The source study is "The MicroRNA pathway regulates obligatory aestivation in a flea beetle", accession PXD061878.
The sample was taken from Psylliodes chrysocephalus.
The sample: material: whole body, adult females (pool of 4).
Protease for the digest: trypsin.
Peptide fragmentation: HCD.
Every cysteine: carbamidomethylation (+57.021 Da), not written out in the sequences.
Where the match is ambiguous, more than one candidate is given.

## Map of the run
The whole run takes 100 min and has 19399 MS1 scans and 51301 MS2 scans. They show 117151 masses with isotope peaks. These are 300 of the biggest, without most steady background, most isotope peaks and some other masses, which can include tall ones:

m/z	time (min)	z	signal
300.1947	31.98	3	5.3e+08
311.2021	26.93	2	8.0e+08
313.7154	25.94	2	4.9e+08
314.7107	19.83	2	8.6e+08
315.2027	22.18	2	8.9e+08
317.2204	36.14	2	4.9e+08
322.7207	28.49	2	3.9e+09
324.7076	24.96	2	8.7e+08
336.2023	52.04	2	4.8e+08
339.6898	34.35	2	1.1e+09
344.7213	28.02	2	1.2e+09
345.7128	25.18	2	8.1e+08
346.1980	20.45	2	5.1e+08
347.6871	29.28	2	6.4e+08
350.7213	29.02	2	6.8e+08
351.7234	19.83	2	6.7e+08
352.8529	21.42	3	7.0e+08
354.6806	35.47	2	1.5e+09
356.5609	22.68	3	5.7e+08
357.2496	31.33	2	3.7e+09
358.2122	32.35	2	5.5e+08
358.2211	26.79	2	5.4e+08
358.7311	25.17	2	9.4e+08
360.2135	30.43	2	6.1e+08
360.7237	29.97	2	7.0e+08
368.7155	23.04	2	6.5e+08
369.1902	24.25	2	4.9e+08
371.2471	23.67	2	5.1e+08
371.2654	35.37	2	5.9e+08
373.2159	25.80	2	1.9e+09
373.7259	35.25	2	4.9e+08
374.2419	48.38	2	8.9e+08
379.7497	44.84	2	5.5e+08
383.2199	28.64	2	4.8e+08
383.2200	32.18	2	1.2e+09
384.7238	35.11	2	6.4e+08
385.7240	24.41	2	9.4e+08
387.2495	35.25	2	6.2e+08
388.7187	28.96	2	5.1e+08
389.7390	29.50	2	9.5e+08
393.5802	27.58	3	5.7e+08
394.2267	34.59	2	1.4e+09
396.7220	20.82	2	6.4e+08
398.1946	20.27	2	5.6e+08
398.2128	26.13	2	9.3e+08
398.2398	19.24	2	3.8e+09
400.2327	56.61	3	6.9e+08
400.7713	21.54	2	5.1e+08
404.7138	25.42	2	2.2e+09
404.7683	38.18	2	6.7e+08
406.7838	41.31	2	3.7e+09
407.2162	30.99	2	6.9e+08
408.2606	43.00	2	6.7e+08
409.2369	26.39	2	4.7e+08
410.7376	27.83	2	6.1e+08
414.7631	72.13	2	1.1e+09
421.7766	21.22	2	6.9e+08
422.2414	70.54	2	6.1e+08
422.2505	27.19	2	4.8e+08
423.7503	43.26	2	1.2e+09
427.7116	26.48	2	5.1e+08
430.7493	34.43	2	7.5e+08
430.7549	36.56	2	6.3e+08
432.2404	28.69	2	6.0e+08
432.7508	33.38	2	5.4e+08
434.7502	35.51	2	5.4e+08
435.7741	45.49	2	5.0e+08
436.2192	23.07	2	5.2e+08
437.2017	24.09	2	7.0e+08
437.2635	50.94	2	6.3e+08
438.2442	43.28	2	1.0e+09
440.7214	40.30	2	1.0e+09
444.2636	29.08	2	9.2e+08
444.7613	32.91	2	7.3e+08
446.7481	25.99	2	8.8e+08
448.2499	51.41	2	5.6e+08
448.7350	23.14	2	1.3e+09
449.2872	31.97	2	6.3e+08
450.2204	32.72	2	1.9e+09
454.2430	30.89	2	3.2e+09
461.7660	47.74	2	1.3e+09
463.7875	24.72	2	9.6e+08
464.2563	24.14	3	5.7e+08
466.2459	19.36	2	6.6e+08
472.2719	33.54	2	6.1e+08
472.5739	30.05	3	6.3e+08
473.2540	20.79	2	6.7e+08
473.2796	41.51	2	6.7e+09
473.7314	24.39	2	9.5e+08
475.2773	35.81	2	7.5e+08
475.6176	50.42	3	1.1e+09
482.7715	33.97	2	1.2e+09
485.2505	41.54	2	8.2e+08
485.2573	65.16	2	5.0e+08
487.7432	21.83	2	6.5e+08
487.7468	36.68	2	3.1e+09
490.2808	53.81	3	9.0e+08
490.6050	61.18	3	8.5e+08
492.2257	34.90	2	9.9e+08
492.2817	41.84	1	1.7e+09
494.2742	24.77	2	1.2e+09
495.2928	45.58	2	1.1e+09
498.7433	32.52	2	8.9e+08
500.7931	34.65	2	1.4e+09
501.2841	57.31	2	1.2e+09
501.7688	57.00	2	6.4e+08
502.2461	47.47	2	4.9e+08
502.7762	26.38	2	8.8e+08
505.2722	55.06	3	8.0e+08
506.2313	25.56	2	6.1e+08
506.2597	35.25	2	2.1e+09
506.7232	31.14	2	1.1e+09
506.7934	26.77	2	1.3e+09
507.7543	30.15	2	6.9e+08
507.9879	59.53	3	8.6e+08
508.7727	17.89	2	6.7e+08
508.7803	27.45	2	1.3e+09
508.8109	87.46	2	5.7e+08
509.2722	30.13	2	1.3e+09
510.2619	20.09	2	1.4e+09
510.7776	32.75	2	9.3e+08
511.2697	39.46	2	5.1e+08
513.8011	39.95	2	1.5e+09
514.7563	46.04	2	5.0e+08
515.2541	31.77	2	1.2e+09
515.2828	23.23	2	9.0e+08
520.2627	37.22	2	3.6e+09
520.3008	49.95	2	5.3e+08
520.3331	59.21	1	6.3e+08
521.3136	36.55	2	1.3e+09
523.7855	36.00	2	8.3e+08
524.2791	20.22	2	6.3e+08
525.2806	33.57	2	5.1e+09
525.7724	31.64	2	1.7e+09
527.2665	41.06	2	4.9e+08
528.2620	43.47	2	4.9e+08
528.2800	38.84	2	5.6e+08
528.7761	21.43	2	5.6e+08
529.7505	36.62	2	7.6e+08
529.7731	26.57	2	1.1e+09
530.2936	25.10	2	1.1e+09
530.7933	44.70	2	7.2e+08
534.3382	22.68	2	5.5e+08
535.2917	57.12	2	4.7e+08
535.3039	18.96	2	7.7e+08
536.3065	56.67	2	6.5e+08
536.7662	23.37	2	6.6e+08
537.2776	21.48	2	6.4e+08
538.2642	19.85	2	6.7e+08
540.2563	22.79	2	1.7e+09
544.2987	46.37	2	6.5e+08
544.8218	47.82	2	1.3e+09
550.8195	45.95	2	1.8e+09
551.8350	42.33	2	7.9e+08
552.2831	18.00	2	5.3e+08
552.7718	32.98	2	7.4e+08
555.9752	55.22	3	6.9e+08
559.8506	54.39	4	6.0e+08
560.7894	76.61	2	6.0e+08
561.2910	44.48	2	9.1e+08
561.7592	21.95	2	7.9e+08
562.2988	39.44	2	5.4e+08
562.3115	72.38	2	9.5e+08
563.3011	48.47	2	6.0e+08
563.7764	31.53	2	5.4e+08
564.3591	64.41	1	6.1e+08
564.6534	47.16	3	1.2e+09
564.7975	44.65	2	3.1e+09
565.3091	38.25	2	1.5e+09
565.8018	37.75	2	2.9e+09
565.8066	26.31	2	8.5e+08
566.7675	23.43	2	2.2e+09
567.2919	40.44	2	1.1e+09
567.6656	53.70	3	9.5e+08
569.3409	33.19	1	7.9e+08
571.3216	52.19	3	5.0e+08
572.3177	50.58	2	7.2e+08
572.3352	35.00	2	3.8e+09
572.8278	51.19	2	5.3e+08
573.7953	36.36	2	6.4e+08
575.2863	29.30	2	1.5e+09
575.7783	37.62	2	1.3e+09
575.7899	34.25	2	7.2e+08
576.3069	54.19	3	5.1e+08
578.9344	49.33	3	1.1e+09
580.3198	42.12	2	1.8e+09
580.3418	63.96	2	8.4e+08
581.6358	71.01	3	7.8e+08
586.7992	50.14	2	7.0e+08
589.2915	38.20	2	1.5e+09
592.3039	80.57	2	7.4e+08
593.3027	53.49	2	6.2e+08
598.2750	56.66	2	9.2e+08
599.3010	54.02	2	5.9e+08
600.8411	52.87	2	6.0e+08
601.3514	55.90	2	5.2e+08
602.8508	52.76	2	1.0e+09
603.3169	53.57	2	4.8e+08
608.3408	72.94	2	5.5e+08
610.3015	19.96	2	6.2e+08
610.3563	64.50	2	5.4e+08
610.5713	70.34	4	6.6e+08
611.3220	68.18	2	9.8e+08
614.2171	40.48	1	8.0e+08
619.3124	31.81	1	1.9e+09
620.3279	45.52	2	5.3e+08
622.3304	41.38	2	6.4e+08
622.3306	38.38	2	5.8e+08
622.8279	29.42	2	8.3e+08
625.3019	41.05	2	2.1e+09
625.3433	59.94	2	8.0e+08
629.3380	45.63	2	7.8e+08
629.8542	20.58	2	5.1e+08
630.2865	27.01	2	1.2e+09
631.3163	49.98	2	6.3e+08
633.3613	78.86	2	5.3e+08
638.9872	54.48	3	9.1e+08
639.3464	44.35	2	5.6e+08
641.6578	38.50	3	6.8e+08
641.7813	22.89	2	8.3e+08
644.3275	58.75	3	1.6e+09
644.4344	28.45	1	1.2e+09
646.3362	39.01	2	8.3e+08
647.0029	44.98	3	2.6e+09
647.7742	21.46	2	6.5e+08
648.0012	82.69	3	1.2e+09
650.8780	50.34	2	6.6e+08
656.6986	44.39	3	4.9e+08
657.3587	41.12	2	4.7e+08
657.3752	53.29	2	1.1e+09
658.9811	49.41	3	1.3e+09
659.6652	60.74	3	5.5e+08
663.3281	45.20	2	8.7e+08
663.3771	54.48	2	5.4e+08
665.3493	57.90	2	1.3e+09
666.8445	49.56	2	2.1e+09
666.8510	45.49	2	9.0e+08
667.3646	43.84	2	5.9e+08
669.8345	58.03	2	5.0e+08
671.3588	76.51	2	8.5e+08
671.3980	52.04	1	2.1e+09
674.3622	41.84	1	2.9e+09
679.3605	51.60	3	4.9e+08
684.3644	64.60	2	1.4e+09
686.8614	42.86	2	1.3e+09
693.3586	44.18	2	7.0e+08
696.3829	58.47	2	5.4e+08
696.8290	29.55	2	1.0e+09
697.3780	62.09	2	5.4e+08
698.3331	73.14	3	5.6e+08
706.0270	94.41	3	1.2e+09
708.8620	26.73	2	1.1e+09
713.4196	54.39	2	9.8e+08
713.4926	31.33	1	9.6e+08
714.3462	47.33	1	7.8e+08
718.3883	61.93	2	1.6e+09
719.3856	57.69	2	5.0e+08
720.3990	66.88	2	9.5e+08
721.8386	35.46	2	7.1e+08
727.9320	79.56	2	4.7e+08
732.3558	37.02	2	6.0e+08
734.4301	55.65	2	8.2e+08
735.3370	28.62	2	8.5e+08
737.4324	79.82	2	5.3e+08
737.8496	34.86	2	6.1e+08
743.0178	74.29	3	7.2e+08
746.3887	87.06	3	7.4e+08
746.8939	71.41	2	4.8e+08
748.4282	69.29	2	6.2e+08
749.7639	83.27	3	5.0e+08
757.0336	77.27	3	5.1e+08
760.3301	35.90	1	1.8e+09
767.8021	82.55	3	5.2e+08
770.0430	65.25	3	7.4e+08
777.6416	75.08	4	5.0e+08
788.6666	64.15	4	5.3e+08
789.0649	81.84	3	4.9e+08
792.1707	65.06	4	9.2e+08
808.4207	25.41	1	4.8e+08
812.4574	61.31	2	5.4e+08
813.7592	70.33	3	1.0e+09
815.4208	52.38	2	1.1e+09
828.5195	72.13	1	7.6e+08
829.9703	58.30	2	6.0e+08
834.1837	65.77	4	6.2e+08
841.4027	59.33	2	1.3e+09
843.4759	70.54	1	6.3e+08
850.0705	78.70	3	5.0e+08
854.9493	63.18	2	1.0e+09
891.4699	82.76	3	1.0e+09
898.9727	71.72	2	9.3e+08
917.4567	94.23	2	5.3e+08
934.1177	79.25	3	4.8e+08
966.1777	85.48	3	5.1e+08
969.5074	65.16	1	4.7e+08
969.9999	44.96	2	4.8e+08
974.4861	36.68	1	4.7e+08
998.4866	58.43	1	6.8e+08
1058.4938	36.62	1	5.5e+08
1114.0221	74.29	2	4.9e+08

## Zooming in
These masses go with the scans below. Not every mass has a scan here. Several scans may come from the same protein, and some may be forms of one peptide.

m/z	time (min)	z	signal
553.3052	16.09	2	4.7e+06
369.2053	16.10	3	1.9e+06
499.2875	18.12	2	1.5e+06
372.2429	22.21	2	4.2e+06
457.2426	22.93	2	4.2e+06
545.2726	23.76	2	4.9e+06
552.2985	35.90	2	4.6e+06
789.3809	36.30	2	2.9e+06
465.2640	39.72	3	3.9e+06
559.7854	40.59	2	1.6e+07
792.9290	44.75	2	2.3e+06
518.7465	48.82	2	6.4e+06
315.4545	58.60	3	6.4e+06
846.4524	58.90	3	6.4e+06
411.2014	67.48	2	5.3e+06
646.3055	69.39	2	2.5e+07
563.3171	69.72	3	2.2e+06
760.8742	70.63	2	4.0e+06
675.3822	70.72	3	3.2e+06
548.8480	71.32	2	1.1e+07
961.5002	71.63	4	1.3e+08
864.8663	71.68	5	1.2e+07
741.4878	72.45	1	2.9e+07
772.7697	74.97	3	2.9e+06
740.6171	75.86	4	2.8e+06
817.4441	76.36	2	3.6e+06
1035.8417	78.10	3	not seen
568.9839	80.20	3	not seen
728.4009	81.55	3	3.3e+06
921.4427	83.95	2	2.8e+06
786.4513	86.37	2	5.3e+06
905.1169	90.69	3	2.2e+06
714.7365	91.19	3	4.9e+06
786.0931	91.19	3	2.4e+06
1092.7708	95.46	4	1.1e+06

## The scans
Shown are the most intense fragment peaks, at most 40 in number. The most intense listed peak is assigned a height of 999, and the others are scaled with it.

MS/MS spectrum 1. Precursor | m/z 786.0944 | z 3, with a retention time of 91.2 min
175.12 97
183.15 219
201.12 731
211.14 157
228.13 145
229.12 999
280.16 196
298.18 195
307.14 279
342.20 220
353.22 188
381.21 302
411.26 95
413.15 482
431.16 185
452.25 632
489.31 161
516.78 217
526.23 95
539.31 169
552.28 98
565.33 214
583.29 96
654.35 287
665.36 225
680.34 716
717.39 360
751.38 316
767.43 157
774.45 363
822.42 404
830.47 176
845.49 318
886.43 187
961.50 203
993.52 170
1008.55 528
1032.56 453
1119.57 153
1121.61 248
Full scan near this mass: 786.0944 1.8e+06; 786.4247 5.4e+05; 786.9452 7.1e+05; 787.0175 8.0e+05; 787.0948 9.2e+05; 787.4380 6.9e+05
Peak labels: 307.14 (y2 +CK), 583.29 (y4 +YI), 680.34 (y5 +P), 751.38 (y6 +A), 822.42 (y7 +A), 1032.56 (y9 +PL), 516.78 (y9²⁺), 229.12 (b2 +DL), 342.20 (b3 +L), 201.12 (a2), 183.15 (internal LP-CO), 211.14 (internal LP), 280.16 (internal LPS-H2O), 298.18 (internal LPS), 353.22 (internal PLAA), 411.26 (internal LLPS), 654.35 (internal PSLLQD)
First choice: DLLPSLLQDLQSPLAAPYICK picked at isotope +1
Confidence: 90%
From: TOG domain-containing protein (PSYICH_LOCUS787, A0A9P0G645)

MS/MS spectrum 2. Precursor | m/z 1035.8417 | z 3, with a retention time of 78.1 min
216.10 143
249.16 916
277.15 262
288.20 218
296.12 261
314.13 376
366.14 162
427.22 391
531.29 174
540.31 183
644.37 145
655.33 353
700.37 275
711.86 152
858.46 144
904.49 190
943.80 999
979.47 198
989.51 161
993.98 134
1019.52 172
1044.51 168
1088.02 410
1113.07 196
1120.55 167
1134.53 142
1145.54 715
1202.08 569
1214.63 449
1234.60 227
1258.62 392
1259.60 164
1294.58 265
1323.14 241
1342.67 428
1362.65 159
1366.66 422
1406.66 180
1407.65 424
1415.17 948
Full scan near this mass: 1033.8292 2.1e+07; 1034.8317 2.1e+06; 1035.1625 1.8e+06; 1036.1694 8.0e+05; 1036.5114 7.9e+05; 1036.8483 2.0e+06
Peak labels: 288.20 (y2 +LR), 904.49 (y8), 1019.52 (y9 +D), 1134.53 (y10 +D), 1294.58 (y11 +C), 1407.65 (y12 +L), 993.98 (y17²⁺), 1044.51 (y18²⁺ +T), 1088.02 (y19²⁺ +S), 1145.54 (y20²⁺ +D), 1202.08 (y21²⁺ +L), 1323.14 (y23²⁺ +EL), 1366.66 (y24²⁺ +S), 1415.17 (y25²⁺ +P), 943.80 (y25³⁺), 277.15 (b2 +YL), 1258.62 (b22²⁺), 1406.66 (y25-NH3²⁺), 1214.63 (b11-H2O), 249.16 (a2), 216.10 (internal NT), 296.12 (internal PSE-H2O), 314.13 (internal PSE), 427.22 (internal LPSE), 540.31 (internal PSELL)
First choice: YLPSELLDSTLTDHILCDDNSLSNTLR
Confidence: 99%
From: TOG domain-containing protein (PSYICH_LOCUS787, A0A9P0G645)

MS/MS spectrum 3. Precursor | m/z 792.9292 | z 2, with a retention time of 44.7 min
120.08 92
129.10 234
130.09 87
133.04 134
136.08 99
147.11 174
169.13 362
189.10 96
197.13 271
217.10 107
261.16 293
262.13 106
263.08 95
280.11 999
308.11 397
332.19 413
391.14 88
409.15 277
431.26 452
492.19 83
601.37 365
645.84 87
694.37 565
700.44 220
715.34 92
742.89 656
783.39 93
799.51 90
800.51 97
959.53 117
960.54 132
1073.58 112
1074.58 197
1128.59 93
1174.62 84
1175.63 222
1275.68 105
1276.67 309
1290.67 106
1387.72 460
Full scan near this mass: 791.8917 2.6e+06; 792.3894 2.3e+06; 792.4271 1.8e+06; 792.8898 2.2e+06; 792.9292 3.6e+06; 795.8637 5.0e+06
Peak labels: 147.11 (y1 +K), 1290.67 (y11), 645.84 (y11²⁺), 1387.72 (y12 +P), 694.37 (y12²⁺), 742.89 (y13²⁺ +P), 197.13 (b2 +VP), 129.10 (y1-H2O), 130.09 (y1-NH3), 169.13 (a2), 120.08 (immonium F)
First choice: VPPPINQFSQTIDK picked at isotope +1
Confidence: 90%
From: 60S ribosomal protein L7a (PSYICH_LOCUS13198, A0A9P0D8N5)

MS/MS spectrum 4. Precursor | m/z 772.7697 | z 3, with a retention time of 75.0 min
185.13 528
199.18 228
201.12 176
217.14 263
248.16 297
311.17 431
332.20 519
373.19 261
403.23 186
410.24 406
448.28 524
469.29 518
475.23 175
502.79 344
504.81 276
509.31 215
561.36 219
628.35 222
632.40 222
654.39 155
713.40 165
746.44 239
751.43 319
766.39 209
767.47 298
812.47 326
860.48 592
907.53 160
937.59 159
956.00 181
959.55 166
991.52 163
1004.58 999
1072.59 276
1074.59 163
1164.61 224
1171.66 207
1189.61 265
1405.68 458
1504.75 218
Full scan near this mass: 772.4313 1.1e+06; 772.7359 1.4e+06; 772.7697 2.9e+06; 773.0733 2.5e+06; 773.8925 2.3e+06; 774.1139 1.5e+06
Peak labels: 751.43 (y7), 907.53 (y9 +GV), 1004.58 (y10 +P), 502.79 (y10²⁺), 1164.61 (y11 +C), 654.39 (b6), 767.47 (b7 +L), 469.29 (b9²⁺ +IG), 504.81 (b10²⁺ +A), 201.12 (a2)
First choice: DLKPSILIGAAACPGVFTSGVLK picked at isotope +2
Confidence: 90%
From: Malic enzyme (PSYICH_LOCUS3080, A0A9P0CL55)

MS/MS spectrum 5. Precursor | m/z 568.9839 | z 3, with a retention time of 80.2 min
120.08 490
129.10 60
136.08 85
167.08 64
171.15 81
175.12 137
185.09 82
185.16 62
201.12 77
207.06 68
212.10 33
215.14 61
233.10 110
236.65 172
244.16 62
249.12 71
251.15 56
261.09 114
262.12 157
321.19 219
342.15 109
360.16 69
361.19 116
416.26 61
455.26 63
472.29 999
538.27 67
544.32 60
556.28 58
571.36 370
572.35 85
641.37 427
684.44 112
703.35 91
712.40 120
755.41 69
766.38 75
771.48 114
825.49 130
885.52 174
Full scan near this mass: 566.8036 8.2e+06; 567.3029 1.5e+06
Peak labels: 175.12 (y1 +R), 472.29 (y4 +PTV), 236.65 (y4²⁺), 571.36 (y5 +V), 684.44 (y6 +L), 771.48 (y7 +S), 885.52 (y8 +N), 261.09 (b2 +EM), 360.16 (b3 +V), 455.26 (y4-NH3), 342.15 (b3-H2O), 556.28 (b5-H2O), 703.35 (b6-H2O), 233.10 (a2), 201.12 (internal SL), 215.14 (internal LT), 249.12 (internal TF), 361.19 (internal FVN), 120.08 (immonium F)
First choice: EMVLTFVNSLVPTVR
Confidence: 99%
From: TOG domain-containing protein (PSYICH_LOCUS787, A0A9P0G645)

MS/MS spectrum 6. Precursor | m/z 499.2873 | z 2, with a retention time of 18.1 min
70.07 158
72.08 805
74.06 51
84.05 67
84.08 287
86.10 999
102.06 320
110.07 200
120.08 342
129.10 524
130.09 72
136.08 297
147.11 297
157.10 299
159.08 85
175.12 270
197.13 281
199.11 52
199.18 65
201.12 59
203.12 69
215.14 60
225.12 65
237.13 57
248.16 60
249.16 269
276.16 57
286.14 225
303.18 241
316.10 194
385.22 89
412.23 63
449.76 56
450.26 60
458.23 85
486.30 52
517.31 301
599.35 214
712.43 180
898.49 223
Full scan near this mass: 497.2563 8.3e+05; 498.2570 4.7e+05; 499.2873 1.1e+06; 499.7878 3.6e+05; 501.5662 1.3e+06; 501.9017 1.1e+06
Peak labels: 147.11 (y1 +K), 248.16 (y2 +T), 385.22 (y3 +H), 599.35 (y5 +TL), 712.43 (y6 +I), 898.49 (y8 +GE), 449.76 (y8²⁺), 157.10 (b2 +VG), 286.14 (b3 +E), 130.09 (y1-NH3), 412.23 (y7-H2O²⁺), 129.10 (a2), 197.13 (internal IT-H2O), 215.14 (internal IT), 72.08 (immonium V), 74.06 (immonium T), 84.05 (immonium E-H2O), 84.08 (immonium K-NH3), 86.10 (immonium L/I), 102.06 (immonium E), 110.07 (immonium H), 450.26 (y8²⁺ 13C)
First choice: VGEITLHTK
Confidence: 99%
From: RNA 3'-terminal phosphate cyclase (PSYICH_LOCUS14539, A0A9P0DCR7)

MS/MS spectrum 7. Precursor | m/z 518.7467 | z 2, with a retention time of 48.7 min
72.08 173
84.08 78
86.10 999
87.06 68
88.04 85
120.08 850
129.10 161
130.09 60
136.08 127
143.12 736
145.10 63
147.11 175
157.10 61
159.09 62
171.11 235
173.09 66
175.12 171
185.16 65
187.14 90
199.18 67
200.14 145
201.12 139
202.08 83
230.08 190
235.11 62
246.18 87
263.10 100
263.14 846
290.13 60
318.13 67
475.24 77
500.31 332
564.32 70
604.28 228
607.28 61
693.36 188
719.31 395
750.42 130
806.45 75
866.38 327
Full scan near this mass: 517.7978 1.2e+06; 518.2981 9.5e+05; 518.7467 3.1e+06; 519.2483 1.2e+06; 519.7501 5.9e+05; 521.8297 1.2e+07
Peak labels: 175.12 (y1 +R), 475.24 (y3 +NW), 604.28 (y4 +E), 719.31 (y5 +D), 866.38 (y6 +F), 171.11 (b2 +GL), 143.12 (a2), 235.11 (internal FD-CO), 263.10 (internal FD), 86.10 (immonium L/I), 87.06 (immonium N), 88.04 (immonium D), 120.08 (immonium F), 159.09 (immonium W)
First choice: GLFDENWR
Confidence: 99%
From: TOG domain-containing protein (PSYICH_LOCUS787, A0A9P0G645)

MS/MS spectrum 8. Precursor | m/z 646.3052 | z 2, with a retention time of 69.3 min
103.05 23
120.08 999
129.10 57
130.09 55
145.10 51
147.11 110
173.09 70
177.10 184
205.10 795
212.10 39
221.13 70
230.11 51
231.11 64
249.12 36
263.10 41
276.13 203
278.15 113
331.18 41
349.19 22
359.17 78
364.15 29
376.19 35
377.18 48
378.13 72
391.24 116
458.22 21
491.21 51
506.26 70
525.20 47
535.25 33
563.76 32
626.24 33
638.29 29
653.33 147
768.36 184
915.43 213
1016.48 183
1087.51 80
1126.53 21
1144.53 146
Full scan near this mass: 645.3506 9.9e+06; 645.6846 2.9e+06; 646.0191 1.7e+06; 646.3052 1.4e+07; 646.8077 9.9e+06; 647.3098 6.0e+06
Peak labels: 147.11 (y1 +K), 278.15 (y2 +M), 391.24 (y3 +L), 506.26 (y4 +D), 653.33 (y5 +F), 768.36 (y6 +D), 915.43 (y7 +F), 458.22 (y7²⁺), 1016.48 (y8 +T), 1087.51 (y9 +A), 1144.53 (y10 +G), 205.10 (b2 +FG), 276.13 (b3 +A), 377.18 (b4 +T), 129.10 (y1-H2O), 130.09 (y1-NH3), 535.25 (y9-H2O²⁺), 1126.53 (y10-H2O), 563.76 (y10-H2O²⁺), 359.17 (b4-H2O), 177.10 (a2), 349.19 (a4), 145.10 (internal AT-CO), 173.09 (internal AT), 212.10 (internal GAT-H2O), 221.13 (internal TF-CO), 230.11 (internal GAT), 231.11 (internal TF-H2O), 249.12 (internal TF), 263.10 (internal FD), 364.15 (internal TFD), 376.19 (internal FDL), 378.13 (internal DFD), 491.21 (internal DFDL), 525.20 (internal FDFD), 120.08 (immonium F)
First choice: FGATFDFDLMK
Confidence: 99%
From: RNA 3'-terminal phosphate cyclase (PSYICH_LOCUS14539, A0A9P0DCR7)

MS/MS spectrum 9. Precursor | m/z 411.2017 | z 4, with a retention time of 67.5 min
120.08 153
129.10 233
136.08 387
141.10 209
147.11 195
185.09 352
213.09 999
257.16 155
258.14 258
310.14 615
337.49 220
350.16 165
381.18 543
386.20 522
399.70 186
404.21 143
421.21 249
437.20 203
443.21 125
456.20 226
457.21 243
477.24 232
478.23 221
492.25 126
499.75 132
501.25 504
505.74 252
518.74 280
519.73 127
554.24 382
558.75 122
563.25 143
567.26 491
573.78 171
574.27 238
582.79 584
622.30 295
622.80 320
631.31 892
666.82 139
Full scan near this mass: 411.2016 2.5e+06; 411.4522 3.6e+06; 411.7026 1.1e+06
Peak labels: none
First choice: unidentified

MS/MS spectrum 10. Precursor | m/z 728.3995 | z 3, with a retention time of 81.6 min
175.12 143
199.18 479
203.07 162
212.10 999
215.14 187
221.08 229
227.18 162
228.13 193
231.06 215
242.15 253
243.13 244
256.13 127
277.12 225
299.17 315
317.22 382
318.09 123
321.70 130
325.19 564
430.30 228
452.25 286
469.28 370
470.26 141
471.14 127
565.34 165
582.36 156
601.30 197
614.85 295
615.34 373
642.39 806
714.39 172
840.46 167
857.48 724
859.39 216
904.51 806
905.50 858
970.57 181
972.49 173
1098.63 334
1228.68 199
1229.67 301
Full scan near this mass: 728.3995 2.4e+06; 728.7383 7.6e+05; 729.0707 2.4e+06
Peak labels: 175.12 (y1 +R), 642.39 (y6), 321.70 (y6²⁺), 857.48 (y8 +QS), 970.57 (y9 +L), 1098.63 (y11 +GA), 859.39 (b8), 972.49 (b9 +L), 840.46 (y8-NH3), 256.13 (b3-H2O), 242.15 (internal LGA)
First choice: ATTEEIDVLLGALQSPATVVR
Confidence: 90%
From: TOG domain-containing protein (PSYICH_LOCUS787, A0A9P0G645)

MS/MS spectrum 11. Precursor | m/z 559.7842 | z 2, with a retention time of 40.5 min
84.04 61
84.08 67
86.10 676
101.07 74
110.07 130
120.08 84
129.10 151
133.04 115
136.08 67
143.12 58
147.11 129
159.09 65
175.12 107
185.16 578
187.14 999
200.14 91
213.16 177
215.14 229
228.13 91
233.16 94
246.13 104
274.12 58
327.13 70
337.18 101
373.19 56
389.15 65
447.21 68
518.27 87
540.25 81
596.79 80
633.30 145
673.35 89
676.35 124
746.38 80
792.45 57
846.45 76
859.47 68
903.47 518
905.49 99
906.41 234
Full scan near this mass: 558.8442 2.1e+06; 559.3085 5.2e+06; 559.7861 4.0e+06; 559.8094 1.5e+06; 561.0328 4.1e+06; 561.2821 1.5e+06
Peak labels: 147.11 (y1 +K), 518.27 (y4 +WNA), 633.30 (y5 +D), 746.38 (y6 +I), 906.41 (y7 +C), 213.16 (b2 +VI), 373.19 (b3 +C), 129.10 (y1-H2O), 200.14 (y2-H2O), 185.16 (a2), 389.15 (internal CID), 84.08 (immonium K-NH3), 86.10 (immonium L/I), 133.04 (immonium C(cam)), 159.09 (immonium W)
First choice: VICIDWNAK
Confidence: 90%
From: Mitochondrial import inner membrane translocase subunit TIM50 (PSYICH_LOCUS4336, A0A9P0GBG5)

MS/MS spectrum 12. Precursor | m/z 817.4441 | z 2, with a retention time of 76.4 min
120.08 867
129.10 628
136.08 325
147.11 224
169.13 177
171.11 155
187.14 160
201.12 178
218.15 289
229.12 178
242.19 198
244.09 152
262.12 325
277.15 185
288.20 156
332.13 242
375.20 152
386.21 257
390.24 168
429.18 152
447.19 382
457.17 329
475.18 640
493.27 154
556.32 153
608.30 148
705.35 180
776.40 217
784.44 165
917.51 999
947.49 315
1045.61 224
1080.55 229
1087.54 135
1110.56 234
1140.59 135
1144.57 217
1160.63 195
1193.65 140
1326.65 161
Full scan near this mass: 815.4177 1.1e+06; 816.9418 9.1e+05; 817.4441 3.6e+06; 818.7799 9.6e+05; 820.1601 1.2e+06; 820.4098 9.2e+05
Peak labels: 288.20 (y2 +LR), 1080.55 (y9), 1193.65 (y10 +L), 171.11 (a2), 136.08 (immonium Y)
First choice: TPAGLLGLAICYDLR picked at isotope +1
Confidence: 55%
Runners-up: none of these 45%
From: Nitrilase and fragile histidine triad fusion protein NitFhit (PSYICH_LOCUS6232, A0A9P0GDD2), if the peptide is right

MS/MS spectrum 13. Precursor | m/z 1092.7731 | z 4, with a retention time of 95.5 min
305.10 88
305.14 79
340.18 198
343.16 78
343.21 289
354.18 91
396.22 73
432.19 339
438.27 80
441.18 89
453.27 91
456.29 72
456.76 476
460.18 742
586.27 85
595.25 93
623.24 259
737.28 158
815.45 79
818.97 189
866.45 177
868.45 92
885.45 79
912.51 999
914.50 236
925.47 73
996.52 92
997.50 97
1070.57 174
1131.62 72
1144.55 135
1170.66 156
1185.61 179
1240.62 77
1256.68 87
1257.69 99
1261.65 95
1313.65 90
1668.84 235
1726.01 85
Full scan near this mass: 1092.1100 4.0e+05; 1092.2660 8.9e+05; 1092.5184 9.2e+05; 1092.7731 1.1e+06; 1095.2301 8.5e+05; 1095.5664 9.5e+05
Peak labels: none
First choice: no peptide assigned

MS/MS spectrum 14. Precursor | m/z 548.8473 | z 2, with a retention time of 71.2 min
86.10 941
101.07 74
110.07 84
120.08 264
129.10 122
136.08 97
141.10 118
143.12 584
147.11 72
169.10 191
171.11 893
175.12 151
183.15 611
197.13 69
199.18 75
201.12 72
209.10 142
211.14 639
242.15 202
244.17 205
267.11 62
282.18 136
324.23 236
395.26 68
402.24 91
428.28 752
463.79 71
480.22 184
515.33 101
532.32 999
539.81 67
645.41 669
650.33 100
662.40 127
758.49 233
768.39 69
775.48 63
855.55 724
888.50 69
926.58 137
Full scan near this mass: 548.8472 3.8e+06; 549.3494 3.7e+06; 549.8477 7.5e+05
Peak labels: 175.12 (y1 +R), 532.32 (y4 +PIF), 645.41 (y5 +L), 758.49 (y6 +I), 855.55 (y7 +P), 428.28 (y7²⁺), 926.58 (y8 +A), 463.79 (y8²⁺), 171.11 (b2 +GI), 242.15 (b3 +A), 143.12 (a2), 141.10 (internal AP-CO), 169.10 (internal AP), 183.15 (internal PI-CO), 211.14 (internal PI), 282.18 (internal IAP), 324.23 (internal PIL), 395.26 (internal IAPI), 86.10 (immonium L/I), 120.08 (immonium F)
First choice: GIAPILPIFR
Confidence: 99%
From: TOG domain-containing protein (PSYICH_LOCUS787, A0A9P0G645)
Further peaks fit a co-eluting peptide: AKLDEALQLFLLNR/3 at m/z 548.65, with 402.24 (y3), 515.33 (y4), 662.40 (y5), 775.48 (y6)

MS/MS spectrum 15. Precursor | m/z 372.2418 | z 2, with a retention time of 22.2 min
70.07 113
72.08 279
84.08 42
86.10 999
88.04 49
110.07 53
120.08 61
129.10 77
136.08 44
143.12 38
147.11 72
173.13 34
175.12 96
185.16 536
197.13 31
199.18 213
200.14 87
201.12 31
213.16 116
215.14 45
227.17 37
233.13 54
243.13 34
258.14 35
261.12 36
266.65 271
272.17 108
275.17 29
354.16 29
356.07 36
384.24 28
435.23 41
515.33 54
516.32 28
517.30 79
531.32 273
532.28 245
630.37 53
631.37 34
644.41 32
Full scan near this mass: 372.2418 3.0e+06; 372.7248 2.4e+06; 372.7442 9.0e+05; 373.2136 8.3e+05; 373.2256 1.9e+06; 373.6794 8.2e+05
Peak labels: 175.12 (y1 +R), 531.32 (y5), 644.41 (y6 +I), 213.16 (b2 +VI), 185.16 (a2), 258.14 (internal IGS), 72.08 (immonium V), 86.10 (immonium L/I)
First choice: VIGSVIR
Confidence: 80%
Runners-up: none of these 20%
From: TOG domain-containing protein (PSYICH_LOCUS787, A0A9P0G645), if the peptide is right

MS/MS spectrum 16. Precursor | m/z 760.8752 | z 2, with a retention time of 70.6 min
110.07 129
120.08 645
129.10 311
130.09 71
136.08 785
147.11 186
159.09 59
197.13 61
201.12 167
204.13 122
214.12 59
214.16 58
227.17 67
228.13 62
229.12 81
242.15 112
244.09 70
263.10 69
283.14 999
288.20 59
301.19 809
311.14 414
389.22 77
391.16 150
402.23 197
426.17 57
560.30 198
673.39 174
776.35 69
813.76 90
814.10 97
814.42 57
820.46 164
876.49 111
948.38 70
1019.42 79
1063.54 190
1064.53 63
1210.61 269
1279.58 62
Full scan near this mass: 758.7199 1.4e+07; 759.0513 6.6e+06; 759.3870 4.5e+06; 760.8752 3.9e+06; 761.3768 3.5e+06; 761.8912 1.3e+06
Peak labels: 147.11 (y1 +K), 204.13 (y2 +G), 301.19 (y3 +P), 402.23 (y4 +T), 560.30 (y6 +SA), 673.39 (y7 +L), 820.46 (y8 +F), 1063.54 (y10 +DQ), 1210.61 (y11 +F), 311.14 (b2 +FY), 129.10 (y1-H2O), 130.09 (y1-NH3), 283.14 (a2), 201.12 (internal LS), 244.09 (internal DQ), 263.10 (internal FD), 389.22 (internal QFL), 391.16 (internal FDQ), 426.17 (internal YFD), 120.08 (immonium F), 136.08 (immonium Y)
First choice: FYFDQFLSATPGK
Confidence: 99%
From: Malic enzyme (PSYICH_LOCUS3080, A0A9P0CL55)

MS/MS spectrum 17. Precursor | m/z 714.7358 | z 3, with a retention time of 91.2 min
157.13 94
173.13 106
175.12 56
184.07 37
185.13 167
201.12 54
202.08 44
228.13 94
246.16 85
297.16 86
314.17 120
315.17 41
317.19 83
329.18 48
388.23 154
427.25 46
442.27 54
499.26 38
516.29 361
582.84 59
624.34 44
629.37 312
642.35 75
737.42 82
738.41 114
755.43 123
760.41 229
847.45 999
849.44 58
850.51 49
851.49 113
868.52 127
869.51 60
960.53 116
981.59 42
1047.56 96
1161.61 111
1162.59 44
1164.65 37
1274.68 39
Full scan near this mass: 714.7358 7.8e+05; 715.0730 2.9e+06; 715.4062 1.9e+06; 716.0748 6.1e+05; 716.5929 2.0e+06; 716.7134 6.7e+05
Peak labels: 175.12 (y1 +R), 246.16 (y2 +A), 317.19 (y3 +A), 388.23 (y4 +A), 516.29 (y5 +Q), 629.37 (y6 +I), 760.41 (y7 +M), 847.45 (y8 +S), 960.53 (y9 +I), 1047.56 (y10 +S), 1161.61 (y11 +N), 185.13 (b2 +LA), 314.17 (b3 +E), 427.25 (b4 +L), 642.35 (b6 +NT), 755.43 (b7 +L), 868.52 (b8 +I), 981.59 (b9 +L), 499.26 (y5-NH3), 624.34 (b6-H2O), 737.42 (b7-H2O), 738.41 (b7-NH3), 850.51 (b8-H2O), 851.49 (b8-NH3), 1164.65 (b11-H2O), 157.13 (a2), 173.13 (internal SI-CO), 184.07 (internal NS-H2O), 201.12 (internal SI), 202.08 (internal NS), 228.13 (internal LN), 297.16 (internal LNS-H2O), 315.17 (internal LNS), 329.18 (internal LNT), 442.27 (internal LNTL)
First choice: LAELNTLILNSISMIQAAAR
Confidence: 99%
From: TOG domain-containing protein (PSYICH_LOCUS787, A0A9P0G645)

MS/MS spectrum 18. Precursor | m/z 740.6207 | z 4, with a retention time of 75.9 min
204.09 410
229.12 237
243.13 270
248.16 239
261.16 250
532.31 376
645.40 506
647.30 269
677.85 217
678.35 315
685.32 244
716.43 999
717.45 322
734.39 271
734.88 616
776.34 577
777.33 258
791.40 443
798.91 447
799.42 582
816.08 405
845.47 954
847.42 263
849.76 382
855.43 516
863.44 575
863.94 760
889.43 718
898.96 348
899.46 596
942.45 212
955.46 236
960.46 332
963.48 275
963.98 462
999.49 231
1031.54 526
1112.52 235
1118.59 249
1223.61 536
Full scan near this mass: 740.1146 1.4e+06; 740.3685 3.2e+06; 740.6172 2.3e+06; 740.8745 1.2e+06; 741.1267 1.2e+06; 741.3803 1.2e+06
Peak labels: 248.16 (y2 +TK), 532.31 (y5 +NAV), 645.40 (y6 +L), 716.43 (y7 +A), 845.47 (y8 +E), 1031.54 (y9 +W), 1118.59 (y10 +S), 1112.52 (b10), 685.32 (b12²⁺ +KE), 791.40 (b14²⁺ +VL), 855.43 (b15²⁺ +Q), 955.46 (b17-H2O²⁺)
First choice: GLIHLCTDSDKEVLQMSWEALNAVTK picked at isotope +1
Confidence: 90%
From: TOG domain-containing protein (PSYICH_LOCUS787, A0A9P0G645)

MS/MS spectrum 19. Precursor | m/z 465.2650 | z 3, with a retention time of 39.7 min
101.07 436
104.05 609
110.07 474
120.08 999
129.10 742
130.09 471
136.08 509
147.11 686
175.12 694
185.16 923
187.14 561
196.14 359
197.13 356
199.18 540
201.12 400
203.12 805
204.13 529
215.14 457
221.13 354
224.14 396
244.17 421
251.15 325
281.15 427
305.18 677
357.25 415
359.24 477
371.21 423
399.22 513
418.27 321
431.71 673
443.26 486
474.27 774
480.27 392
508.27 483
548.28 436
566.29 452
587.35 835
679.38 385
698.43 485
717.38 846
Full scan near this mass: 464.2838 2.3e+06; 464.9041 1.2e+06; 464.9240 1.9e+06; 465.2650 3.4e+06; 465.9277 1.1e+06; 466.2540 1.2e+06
Peak labels: 175.12 (y1 +R), 359.24 (y3 +LA), 474.27 (y4 +D), 587.35 (y5 +L), 251.15 (b2 +LH), 566.29 (b5 +EVS), 679.38 (b6 +I), 548.28 (b5-H2O), 101.07 (immonium Q), 110.07 (immonium H)
First choice: LHEVSIQLDLAR
Confidence: 99%
From: Uncharacterized protein (PSYICH_LOCUS8015, A0A9P0CVC3)

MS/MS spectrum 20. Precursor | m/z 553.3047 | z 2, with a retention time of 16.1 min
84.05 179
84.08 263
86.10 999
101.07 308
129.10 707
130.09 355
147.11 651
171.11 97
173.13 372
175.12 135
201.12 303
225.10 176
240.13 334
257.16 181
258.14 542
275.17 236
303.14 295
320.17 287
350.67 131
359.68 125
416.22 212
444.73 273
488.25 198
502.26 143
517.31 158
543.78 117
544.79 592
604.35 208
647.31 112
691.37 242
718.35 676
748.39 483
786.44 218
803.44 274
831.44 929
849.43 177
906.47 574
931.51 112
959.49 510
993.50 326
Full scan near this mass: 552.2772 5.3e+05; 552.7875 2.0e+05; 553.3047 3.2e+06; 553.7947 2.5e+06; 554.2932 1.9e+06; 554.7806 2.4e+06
Peak labels: 147.11 (y1 +K), 275.17 (y2 +Q), 786.44 (y7), 320.17 (b2 +YR), 647.31 (b5 +PET), 718.35 (b6 +A), 359.68 (b6²⁺), 831.44 (b7 +L), 416.22 (b7²⁺), 959.49 (b8 +Q), 129.10 (y1-H2O), 130.09 (y1-NH3), 257.16 (y2-H2O), 258.14 (y2-NH3), 303.14 (b2-NH3), 350.67 (b6-H2O²⁺), 803.44 (a7), 544.79 (parent-NH3²⁺), 84.05 (immonium E-H2O), 84.08 (immonium K-NH3), 86.10 (immonium L/I), 101.07 (immonium Q)
First choice: YRPETALQK
Confidence: 99%
From: 60S ribosomal protein L7a (PSYICH_LOCUS13198, A0A9P0D8N5)

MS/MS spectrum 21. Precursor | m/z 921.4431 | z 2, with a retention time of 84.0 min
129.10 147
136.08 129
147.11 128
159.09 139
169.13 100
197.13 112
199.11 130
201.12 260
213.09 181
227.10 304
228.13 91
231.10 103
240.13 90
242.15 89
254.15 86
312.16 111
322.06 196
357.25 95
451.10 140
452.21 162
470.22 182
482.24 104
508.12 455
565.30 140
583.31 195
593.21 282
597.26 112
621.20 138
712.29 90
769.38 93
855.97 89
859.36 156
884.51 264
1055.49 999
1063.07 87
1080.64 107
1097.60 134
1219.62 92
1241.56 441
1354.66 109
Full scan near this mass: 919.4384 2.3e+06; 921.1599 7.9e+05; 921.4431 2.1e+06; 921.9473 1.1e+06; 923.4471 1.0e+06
Peak labels: 147.11 (y1 +K), 482.24 (y4 +FMG), 597.26 (y5 +D), 712.29 (y6 +D), 859.36 (y7 +F), 1055.49 (y9 +PV), 1241.56 (y10 +W), 1354.66 (y11 +L), 231.10 (b2 +ET), 129.10 (y1-H2O), 213.09 (b2-H2O), 312.16 (b3-H2O), 470.22 (b5-H2O), 583.31 (b6-H2O), 769.38 (b7-H2O), 169.13 (internal PV-CO), 197.13 (internal PV), 201.12 (internal TV), 159.09 (immonium W)
First choice: ETVGTLWPVFDDFMGK
Confidence: 99%
From: TOG domain-containing protein (PSYICH_LOCUS787, A0A9P0G645)

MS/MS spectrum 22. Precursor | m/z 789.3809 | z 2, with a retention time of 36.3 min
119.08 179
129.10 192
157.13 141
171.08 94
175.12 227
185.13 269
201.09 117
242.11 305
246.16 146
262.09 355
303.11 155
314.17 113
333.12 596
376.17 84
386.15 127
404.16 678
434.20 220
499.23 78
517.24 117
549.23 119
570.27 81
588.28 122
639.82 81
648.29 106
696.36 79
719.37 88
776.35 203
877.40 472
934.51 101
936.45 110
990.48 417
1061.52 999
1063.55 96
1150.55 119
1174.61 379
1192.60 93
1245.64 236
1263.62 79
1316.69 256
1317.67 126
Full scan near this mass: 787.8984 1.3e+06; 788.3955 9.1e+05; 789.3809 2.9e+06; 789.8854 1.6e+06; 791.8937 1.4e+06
Peak labels: 175.12 (y1 +R), 434.20 (y4 +SGD), 549.23 (y5 +D), 648.29 (y6 +V), 776.35 (y7 +Q), 877.40 (y8 +T), 990.48 (y9 +L), 1061.52 (y10 +A), 1174.61 (y11 +I), 1245.64 (y12 +A), 1316.69 (y13 +A), 262.09 (b2 +TC), 333.12 (b3 +A), 404.16 (b4 +A), 517.24 (b5 +I), 588.28 (b6 +A), 386.15 (b4-H2O), 499.23 (b5-H2O), 570.27 (b6-H2O), 376.17 (a4), 157.13 (internal AI-CO), 185.13 (internal AI), 303.11 (internal CAA)
First choice: TCAAIALTQVDSGDR
Confidence: 99%
From: 60S ribosomal protein L7a (PSYICH_LOCUS13198, A0A9P0D8N5)

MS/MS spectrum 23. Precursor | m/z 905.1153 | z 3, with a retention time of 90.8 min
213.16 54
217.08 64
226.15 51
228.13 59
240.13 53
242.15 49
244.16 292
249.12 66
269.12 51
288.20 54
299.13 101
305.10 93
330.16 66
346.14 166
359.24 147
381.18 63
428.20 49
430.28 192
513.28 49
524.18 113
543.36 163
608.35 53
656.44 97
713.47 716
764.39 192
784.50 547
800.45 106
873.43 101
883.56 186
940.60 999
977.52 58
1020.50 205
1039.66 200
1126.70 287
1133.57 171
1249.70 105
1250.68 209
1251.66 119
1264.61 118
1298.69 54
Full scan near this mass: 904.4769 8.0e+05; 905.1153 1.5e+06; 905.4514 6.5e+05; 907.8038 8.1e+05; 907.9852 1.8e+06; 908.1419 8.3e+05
Peak labels: 288.20 (y2 +LR), 359.24 (y3 +A), 430.28 (y4 +A), 543.36 (y5 +L), 656.44 (y6 +L), 713.47 (y7 +G), 784.50 (y8 +A), 883.56 (y9 +V), 940.60 (y10 +G), 1039.66 (y11 +V), 1126.70 (y12 +S), 217.08 (b2 +DT), 524.18 (b4 +FC), 346.14 (b3-H2O), 228.13 (internal GVA), 242.15 (internal IQ), 249.12 (internal TF)
First choice: DTFCTFNDDIQGTASVGVAGLLAALR picked at isotope +1
Confidence: 95%
From: Malic enzyme (PSYICH_LOCUS3080, A0A9P0CL55)

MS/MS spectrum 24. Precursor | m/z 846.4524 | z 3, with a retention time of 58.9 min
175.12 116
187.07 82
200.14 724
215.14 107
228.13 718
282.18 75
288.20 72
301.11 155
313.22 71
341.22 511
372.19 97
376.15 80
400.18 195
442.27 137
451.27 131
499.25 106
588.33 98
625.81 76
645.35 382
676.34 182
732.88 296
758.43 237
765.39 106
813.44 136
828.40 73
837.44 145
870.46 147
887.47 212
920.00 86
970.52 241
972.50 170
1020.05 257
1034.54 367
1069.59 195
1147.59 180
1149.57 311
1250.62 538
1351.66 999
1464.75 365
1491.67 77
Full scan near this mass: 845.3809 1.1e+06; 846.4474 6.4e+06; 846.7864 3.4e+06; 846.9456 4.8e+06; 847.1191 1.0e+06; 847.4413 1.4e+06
Peak labels: 972.50 (y9), 813.44 (y15²⁺), 870.46 (y16²⁺ +N), 920.00 (y17²⁺ +V), 970.52 (y18²⁺ +T), 1020.05 (y19²⁺ +V), 1069.59 (y20²⁺ +V), 301.11 (b4), 400.18 (b5 +V), 499.25 (b6 +V), 372.19 (a5)
First choice: GGGEVVVTVNPVESLKPVDLTDQGK
Confidence: 90%
From: RNA 3'-terminal phosphate cyclase (PSYICH_LOCUS14539, A0A9P0DCR7)
Further peaks fit a co-eluting peptide: NLLTTDFEIGHYIR/2 at m/z 846.44, with 175.12 (y1), 228.13 (b2), 288.20 (y2), 341.22 (b3), 442.27 (b4), 451.27 (y3), 645.35 (y5), 758.43 (y6), 887.47 (y7), 1034.54 (y8), 1149.57 (y9), 1250.62 (y10), 1351.66 (y11), 1464.75 (y12)

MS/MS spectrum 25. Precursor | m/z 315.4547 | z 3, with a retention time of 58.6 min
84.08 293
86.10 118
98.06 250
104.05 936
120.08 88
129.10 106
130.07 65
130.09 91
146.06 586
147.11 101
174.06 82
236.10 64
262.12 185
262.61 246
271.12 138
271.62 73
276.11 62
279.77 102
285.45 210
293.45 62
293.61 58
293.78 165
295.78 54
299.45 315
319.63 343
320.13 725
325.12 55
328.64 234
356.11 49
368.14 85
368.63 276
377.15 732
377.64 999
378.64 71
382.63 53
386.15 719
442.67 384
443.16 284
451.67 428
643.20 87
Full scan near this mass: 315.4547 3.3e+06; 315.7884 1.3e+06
Peak labels: none
First choice: no reliable match

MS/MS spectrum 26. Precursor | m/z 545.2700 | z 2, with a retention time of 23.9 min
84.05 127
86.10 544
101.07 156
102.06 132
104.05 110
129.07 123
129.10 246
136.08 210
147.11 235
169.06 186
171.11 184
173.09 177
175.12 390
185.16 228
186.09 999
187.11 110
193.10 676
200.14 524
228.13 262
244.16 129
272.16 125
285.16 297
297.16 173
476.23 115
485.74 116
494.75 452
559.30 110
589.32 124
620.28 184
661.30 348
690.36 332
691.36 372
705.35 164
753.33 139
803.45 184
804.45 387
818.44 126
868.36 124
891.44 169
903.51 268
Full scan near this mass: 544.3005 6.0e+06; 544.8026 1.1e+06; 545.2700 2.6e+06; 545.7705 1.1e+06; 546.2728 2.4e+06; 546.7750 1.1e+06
Peak labels: 175.12 (y1 +R), 620.28 (y5), 891.44 (y8 +GTI), 494.75 (y9²⁺ +P), 485.74 (y9-H2O²⁺), 171.11 (a2), 228.13 (a3), 272.16 (internal GTI), 86.10 (immonium L/I)
First choice: TPGTICGLDR
Confidence: 90%
From: Malic enzyme (PSYICH_LOCUS3080, A0A9P0CL55)

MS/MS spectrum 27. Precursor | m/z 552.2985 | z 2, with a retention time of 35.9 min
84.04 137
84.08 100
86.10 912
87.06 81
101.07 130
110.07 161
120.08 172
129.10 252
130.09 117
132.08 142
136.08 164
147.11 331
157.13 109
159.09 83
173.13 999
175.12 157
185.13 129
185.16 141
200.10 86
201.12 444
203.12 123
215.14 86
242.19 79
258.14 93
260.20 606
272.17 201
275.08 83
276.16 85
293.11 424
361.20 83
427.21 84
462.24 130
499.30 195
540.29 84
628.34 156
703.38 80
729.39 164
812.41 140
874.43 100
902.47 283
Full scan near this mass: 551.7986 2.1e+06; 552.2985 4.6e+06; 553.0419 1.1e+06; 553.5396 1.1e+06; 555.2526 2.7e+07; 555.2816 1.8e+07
Peak labels: 147.11 (y1 +K), 276.16 (y2 +E), 462.24 (y3 +W), 703.38 (y5 +QL), 902.47 (y7 +AQ), 201.12 (b2 +SL), 129.10 (y1-H2O), 130.09 (y1-NH3), 258.14 (y2-H2O), 173.13 (a2), 157.13 (internal LA-CO), 185.13 (internal LA), 200.10 (internal AQ), 84.04 (immonium E-H2O), 84.08 (immonium K-NH3), 86.10 (immonium L/I), 101.07 (immonium Q), 159.09 (immonium W)
First choice: SLAQQLWEK picked at isotope +1
Confidence: 99%
From: TOG domain-containing protein (PSYICH_LOCUS787, A0A9P0G645)

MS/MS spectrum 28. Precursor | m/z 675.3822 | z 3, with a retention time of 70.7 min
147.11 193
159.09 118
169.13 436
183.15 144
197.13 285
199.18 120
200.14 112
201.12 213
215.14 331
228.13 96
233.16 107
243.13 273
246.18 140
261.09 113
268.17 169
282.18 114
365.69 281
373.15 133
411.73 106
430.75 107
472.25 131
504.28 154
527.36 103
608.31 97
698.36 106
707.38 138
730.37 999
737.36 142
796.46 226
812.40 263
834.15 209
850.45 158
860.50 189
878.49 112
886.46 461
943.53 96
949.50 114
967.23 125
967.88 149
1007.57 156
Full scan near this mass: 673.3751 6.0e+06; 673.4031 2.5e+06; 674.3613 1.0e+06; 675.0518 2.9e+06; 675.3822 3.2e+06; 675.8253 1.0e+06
Peak labels: 730.37 (y6), 365.69 (y6²⁺), 886.46 (y8 +GV), 860.50 (b8-H2O), 430.75 (b8-H2O²⁺), 1007.57 (b9-H2O)
First choice: QIHATLLTFLGVPEDTIR
Confidence: 60%
Runners-up: none of these 40%
From: TOG domain-containing protein (PSYICH_LOCUS787, A0A9P0G645), if the peptide is right

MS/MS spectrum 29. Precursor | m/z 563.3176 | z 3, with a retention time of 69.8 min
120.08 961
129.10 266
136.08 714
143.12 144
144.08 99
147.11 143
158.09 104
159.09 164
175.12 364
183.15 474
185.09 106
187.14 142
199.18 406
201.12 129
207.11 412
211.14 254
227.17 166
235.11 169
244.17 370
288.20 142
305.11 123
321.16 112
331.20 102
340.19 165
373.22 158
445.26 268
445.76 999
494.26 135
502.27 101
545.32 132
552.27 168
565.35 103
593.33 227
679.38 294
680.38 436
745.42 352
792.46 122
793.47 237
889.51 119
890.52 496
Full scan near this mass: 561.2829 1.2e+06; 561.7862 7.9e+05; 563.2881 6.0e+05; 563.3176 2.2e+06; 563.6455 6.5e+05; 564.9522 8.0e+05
Peak labels: 147.11 (y1 +K), 244.17 (y2 +P), 745.42 (y6), 373.22 (y6²⁺), 227.17 (b2 +LL), 129.10 (y1-H2O), 199.18 (a2), 340.19 (internal PLE), 502.27 (internal PYLQ), 552.27 (internal PDPLE), 136.08 (immonium Y)
First choice: LLPDPLEYPYLQPK picked at isotope +2
Confidence: 55%
Runners-up: none of these 45%
From: Mitochondrial import inner membrane translocase subunit TIM50 (PSYICH_LOCUS4336, A0A9P0GBG5), if the peptide is right

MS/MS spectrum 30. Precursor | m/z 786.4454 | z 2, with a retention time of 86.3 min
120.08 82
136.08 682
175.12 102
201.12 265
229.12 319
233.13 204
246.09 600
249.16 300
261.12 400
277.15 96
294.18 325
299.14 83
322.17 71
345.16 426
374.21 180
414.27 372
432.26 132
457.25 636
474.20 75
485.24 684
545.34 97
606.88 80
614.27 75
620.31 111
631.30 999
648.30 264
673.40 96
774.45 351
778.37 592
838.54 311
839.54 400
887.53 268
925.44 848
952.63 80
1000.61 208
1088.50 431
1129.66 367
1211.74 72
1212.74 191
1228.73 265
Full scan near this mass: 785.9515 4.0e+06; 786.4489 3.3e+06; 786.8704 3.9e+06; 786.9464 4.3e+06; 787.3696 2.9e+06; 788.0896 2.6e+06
Peak labels: 414.27 (y4), 838.54 (y8), 1211.74 (y11 +PYL), 229.12 (b2 +DL), 201.12 (a2), 136.08 (immonium Y), 839.54 (y8 13C), 1212.74 (y11 13C)
First choice: DLMPYLPTIIPGLK picked at isotope +1
Confidence: 50%
Runners-up: none of these 50%
From: TOG domain-containing protein (PSYICH_LOCUS787, A0A9P0G645), if the peptide is right

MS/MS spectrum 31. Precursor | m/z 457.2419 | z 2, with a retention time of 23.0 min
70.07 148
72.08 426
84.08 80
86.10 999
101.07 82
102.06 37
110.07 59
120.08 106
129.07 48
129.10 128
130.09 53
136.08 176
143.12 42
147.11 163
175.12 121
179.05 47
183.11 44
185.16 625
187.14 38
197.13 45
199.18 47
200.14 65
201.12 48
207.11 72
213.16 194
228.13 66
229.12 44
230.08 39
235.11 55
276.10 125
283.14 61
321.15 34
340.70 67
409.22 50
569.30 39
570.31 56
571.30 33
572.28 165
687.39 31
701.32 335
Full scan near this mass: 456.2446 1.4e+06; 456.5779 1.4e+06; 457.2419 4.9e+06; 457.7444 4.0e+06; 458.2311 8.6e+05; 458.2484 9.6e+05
Peak labels: 175.12 (y1 +R), 409.22 (y3 +AY), 572.28 (y4 +Y), 701.32 (y5 +E), 213.16 (b2 +LV), 321.15 (y2-NH3), 185.16 (a2), 201.12 (internal VE-CO), 229.12 (internal VE), 72.08 (immonium V), 86.10 (immonium L/I), 102.06 (immonium E), 136.08 (immonium Y)
First choice: LVEYAYR
Confidence: 95%
From: Malic enzyme (PSYICH_LOCUS3080, A0A9P0CL55)

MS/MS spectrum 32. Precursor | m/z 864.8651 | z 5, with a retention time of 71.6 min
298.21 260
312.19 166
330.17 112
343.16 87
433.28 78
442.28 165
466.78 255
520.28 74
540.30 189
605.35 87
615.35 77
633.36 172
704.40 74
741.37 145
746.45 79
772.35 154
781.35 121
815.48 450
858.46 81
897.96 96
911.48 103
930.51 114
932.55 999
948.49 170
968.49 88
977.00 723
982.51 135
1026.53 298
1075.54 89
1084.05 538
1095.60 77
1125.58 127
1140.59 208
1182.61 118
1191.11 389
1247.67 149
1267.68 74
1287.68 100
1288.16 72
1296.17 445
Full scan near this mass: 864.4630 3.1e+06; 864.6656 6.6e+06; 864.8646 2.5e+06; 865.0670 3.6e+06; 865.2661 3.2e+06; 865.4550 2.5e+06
Peak labels: 442.28 (y4), 605.35 (y5 +Y), 815.48 (y7 +PI), 930.51 (y8 +D), 897.96 (y15²⁺), 948.49 (y16²⁺ +T), 977.00 (y17²⁺ +G), 1026.53 (y18²⁺ +V), 1084.05 (y19²⁺ +D), 1140.59 (y20²⁺ +I), 1191.11 (y21²⁺ +T), 1247.67 (y22²⁺ +I), 1296.17 (y23²⁺ +P), 298.21 (b3 +LAL), 633.36 (b6 +YTA), 746.45 (b7 +L), 968.49 (y17-NH3²⁺), 1075.54 (y19-NH3²⁺), 1182.61 (y21-NH3²⁺), 1287.68 (y23-NH3²⁺), 615.35 (b6-H2O), 312.19 (internal PIT), 330.17 (internal TID), 540.30 (internal PITID)
First choice: LALYTALAGIKPNQCLPITIDVGTNNEEHLKDPIYPGIR picked at isotope +2
Confidence: 85%
Runners-up: LALYTALAGIKPN(+0.98)QCLPITIDVGTNNEEHLKDPIYPGIR picked at isotope +1 5%
From: Malic enzyme (PSYICH_LOCUS3080, A0A9P0CL55)

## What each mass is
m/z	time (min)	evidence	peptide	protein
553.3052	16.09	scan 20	YRPETALQK	60S ribosomal protein L7a (A0A9P0D8N5)
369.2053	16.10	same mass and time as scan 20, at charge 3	YRPETALQK	60S ribosomal protein L7a (A0A9P0D8N5)
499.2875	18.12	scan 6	VGEITLHTK	RNA 3'-terminal phosphate cyclase (A0A9P0DCR7)
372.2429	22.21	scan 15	VIGSVIR (uncertain)	TOG domain-containing protein (A0A9P0G645), if the peptide is right
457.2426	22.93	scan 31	LVEYAYR	Malic enzyme (A0A9P0CL55)
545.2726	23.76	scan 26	TPGTICGLDR	Malic enzyme (A0A9P0CL55)
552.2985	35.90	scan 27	SLAQQLWEK picked at isotope +1	TOG domain-containing protein (A0A9P0G645)
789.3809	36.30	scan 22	TCAAIALTQVDSGDR	60S ribosomal protein L7a (A0A9P0D8N5)
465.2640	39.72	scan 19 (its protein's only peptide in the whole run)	LHEVSIQLDLAR	Uncharacterized protein (A0A9P0CVC3) (rests on one peptide)
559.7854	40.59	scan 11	VICIDWNAK	Mitochondrial import inner membrane translocase subunit TIM50 (A0A9P0GBG5)
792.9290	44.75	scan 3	VPPPINQFSQTIDK picked at isotope +1	60S ribosomal protein L7a (A0A9P0D8N5)
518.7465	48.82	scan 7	GLFDENWR	TOG domain-containing protein (A0A9P0G645)
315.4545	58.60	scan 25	unassigned	-
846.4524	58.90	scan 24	GGGEVVVTVNPVESLKPVDLTDQGK	RNA 3'-terminal phosphate cyclase (A0A9P0DCR7)
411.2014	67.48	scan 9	unassigned	-
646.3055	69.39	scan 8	FGATFDFDLMK	RNA 3'-terminal phosphate cyclase (A0A9P0DCR7)
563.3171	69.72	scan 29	LLPDPLEYPYLQPK picked at isotope +2 (uncertain)	Mitochondrial import inner membrane translocase subunit TIM50 (A0A9P0GBG5), if the peptide is right
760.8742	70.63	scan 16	FYFDQFLSATPGK	Malic enzyme (A0A9P0CL55)
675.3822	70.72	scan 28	QIHATLLTFLGVPEDTIR (uncertain)	TOG domain-containing protein (A0A9P0G645), if the peptide is right
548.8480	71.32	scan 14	GIAPILPIFR	TOG domain-containing protein (A0A9P0G645)
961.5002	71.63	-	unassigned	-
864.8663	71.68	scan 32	LALYTALAGIKPNQCLPITIDVGTNNEEHLKDPIYPGIR picked at isotope +2	Malic enzyme (A0A9P0CL55)
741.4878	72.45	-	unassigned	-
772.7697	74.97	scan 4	DLKPSILIGAAACPGVFTSGVLK picked at isotope +2	Malic enzyme (A0A9P0CL55)
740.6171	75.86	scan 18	GLIHLCTDSDKEVLQMSWEALNAVTK picked at isotope +1	TOG domain-containing protein (A0A9P0G645)
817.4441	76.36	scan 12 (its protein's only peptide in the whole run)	TPAGLLGLAICYDLR picked at isotope +1 (uncertain)	Nitrilase and fragile histidine triad fusion protein NitFhit (A0A9P0GDD2), if the peptide is right (rests on one peptide)
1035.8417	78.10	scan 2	YLPSELLDSTLTDHILCDDNSLSNTLR	TOG domain-containing protein (A0A9P0G645)
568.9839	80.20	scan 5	EMVLTFVNSLVPTVR	TOG domain-containing protein (A0A9P0G645)
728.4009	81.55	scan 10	ATTEEIDVLLGALQSPATVVR	TOG domain-containing protein (A0A9P0G645)
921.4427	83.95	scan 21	ETVGTLWPVFDDFMGK	TOG domain-containing protein (A0A9P0G645)
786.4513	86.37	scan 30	DLMPYLPTIIPGLK picked at isotope +1 (uncertain)	TOG domain-containing protein (A0A9P0G645), if the peptide is right
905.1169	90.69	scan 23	DTFCTFNDDIQGTASVGVAGLLAALR picked at isotope +1	Malic enzyme (A0A9P0CL55)
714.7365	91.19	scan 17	LAELNTLILNSISMIQAAAR	TOG domain-containing protein (A0A9P0G645)
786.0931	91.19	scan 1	DLLPSLLQDLQSPLAAPYICK picked at isotope +1	TOG domain-containing protein (A0A9P0G645)
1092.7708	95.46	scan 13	unassigned	-

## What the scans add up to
- Scans 1, 2, 5, 7, 10, 14, 17, 18, 21 and 27: 10 peptides of TOG domain-containing protein (PSYICH_LOCUS787, A0A9P0G645). These scans cover residues 392-411, 423-443, 618-638, 682-690, 828-843, 1361-1368, 1535-1549, 1736-1761, 1801-1810 and 1997-2023 of its 2201 residues. Scans 15, 28 and 30 may belong here too.
- Scans 3, 20 and 22: 3 peptides of 60S ribosomal protein L7a (PSYICH_LOCUS13198, A0A9P0D8N5). These scans cover residues 78-91, 104-112 and 200-214 of its 268 residues.
- Scans 4, 16, 23, 26, 31 and 32: 6 peptides of Malic enzyme (PSYICH_LOCUS3080, A0A9P0CL55). These scans cover residues 32-44, 85-94, 250-288, 337-362, 447-469 and 593-599 of its 648 residues.
- Scans 6, 8 and 24: 3 peptides of RNA 3'-terminal phosphate cyclase (PSYICH_LOCUS14539, A0A9P0DCR7). These scans cover residues 148-158, 165-189 and 312-320 of its 351 residues.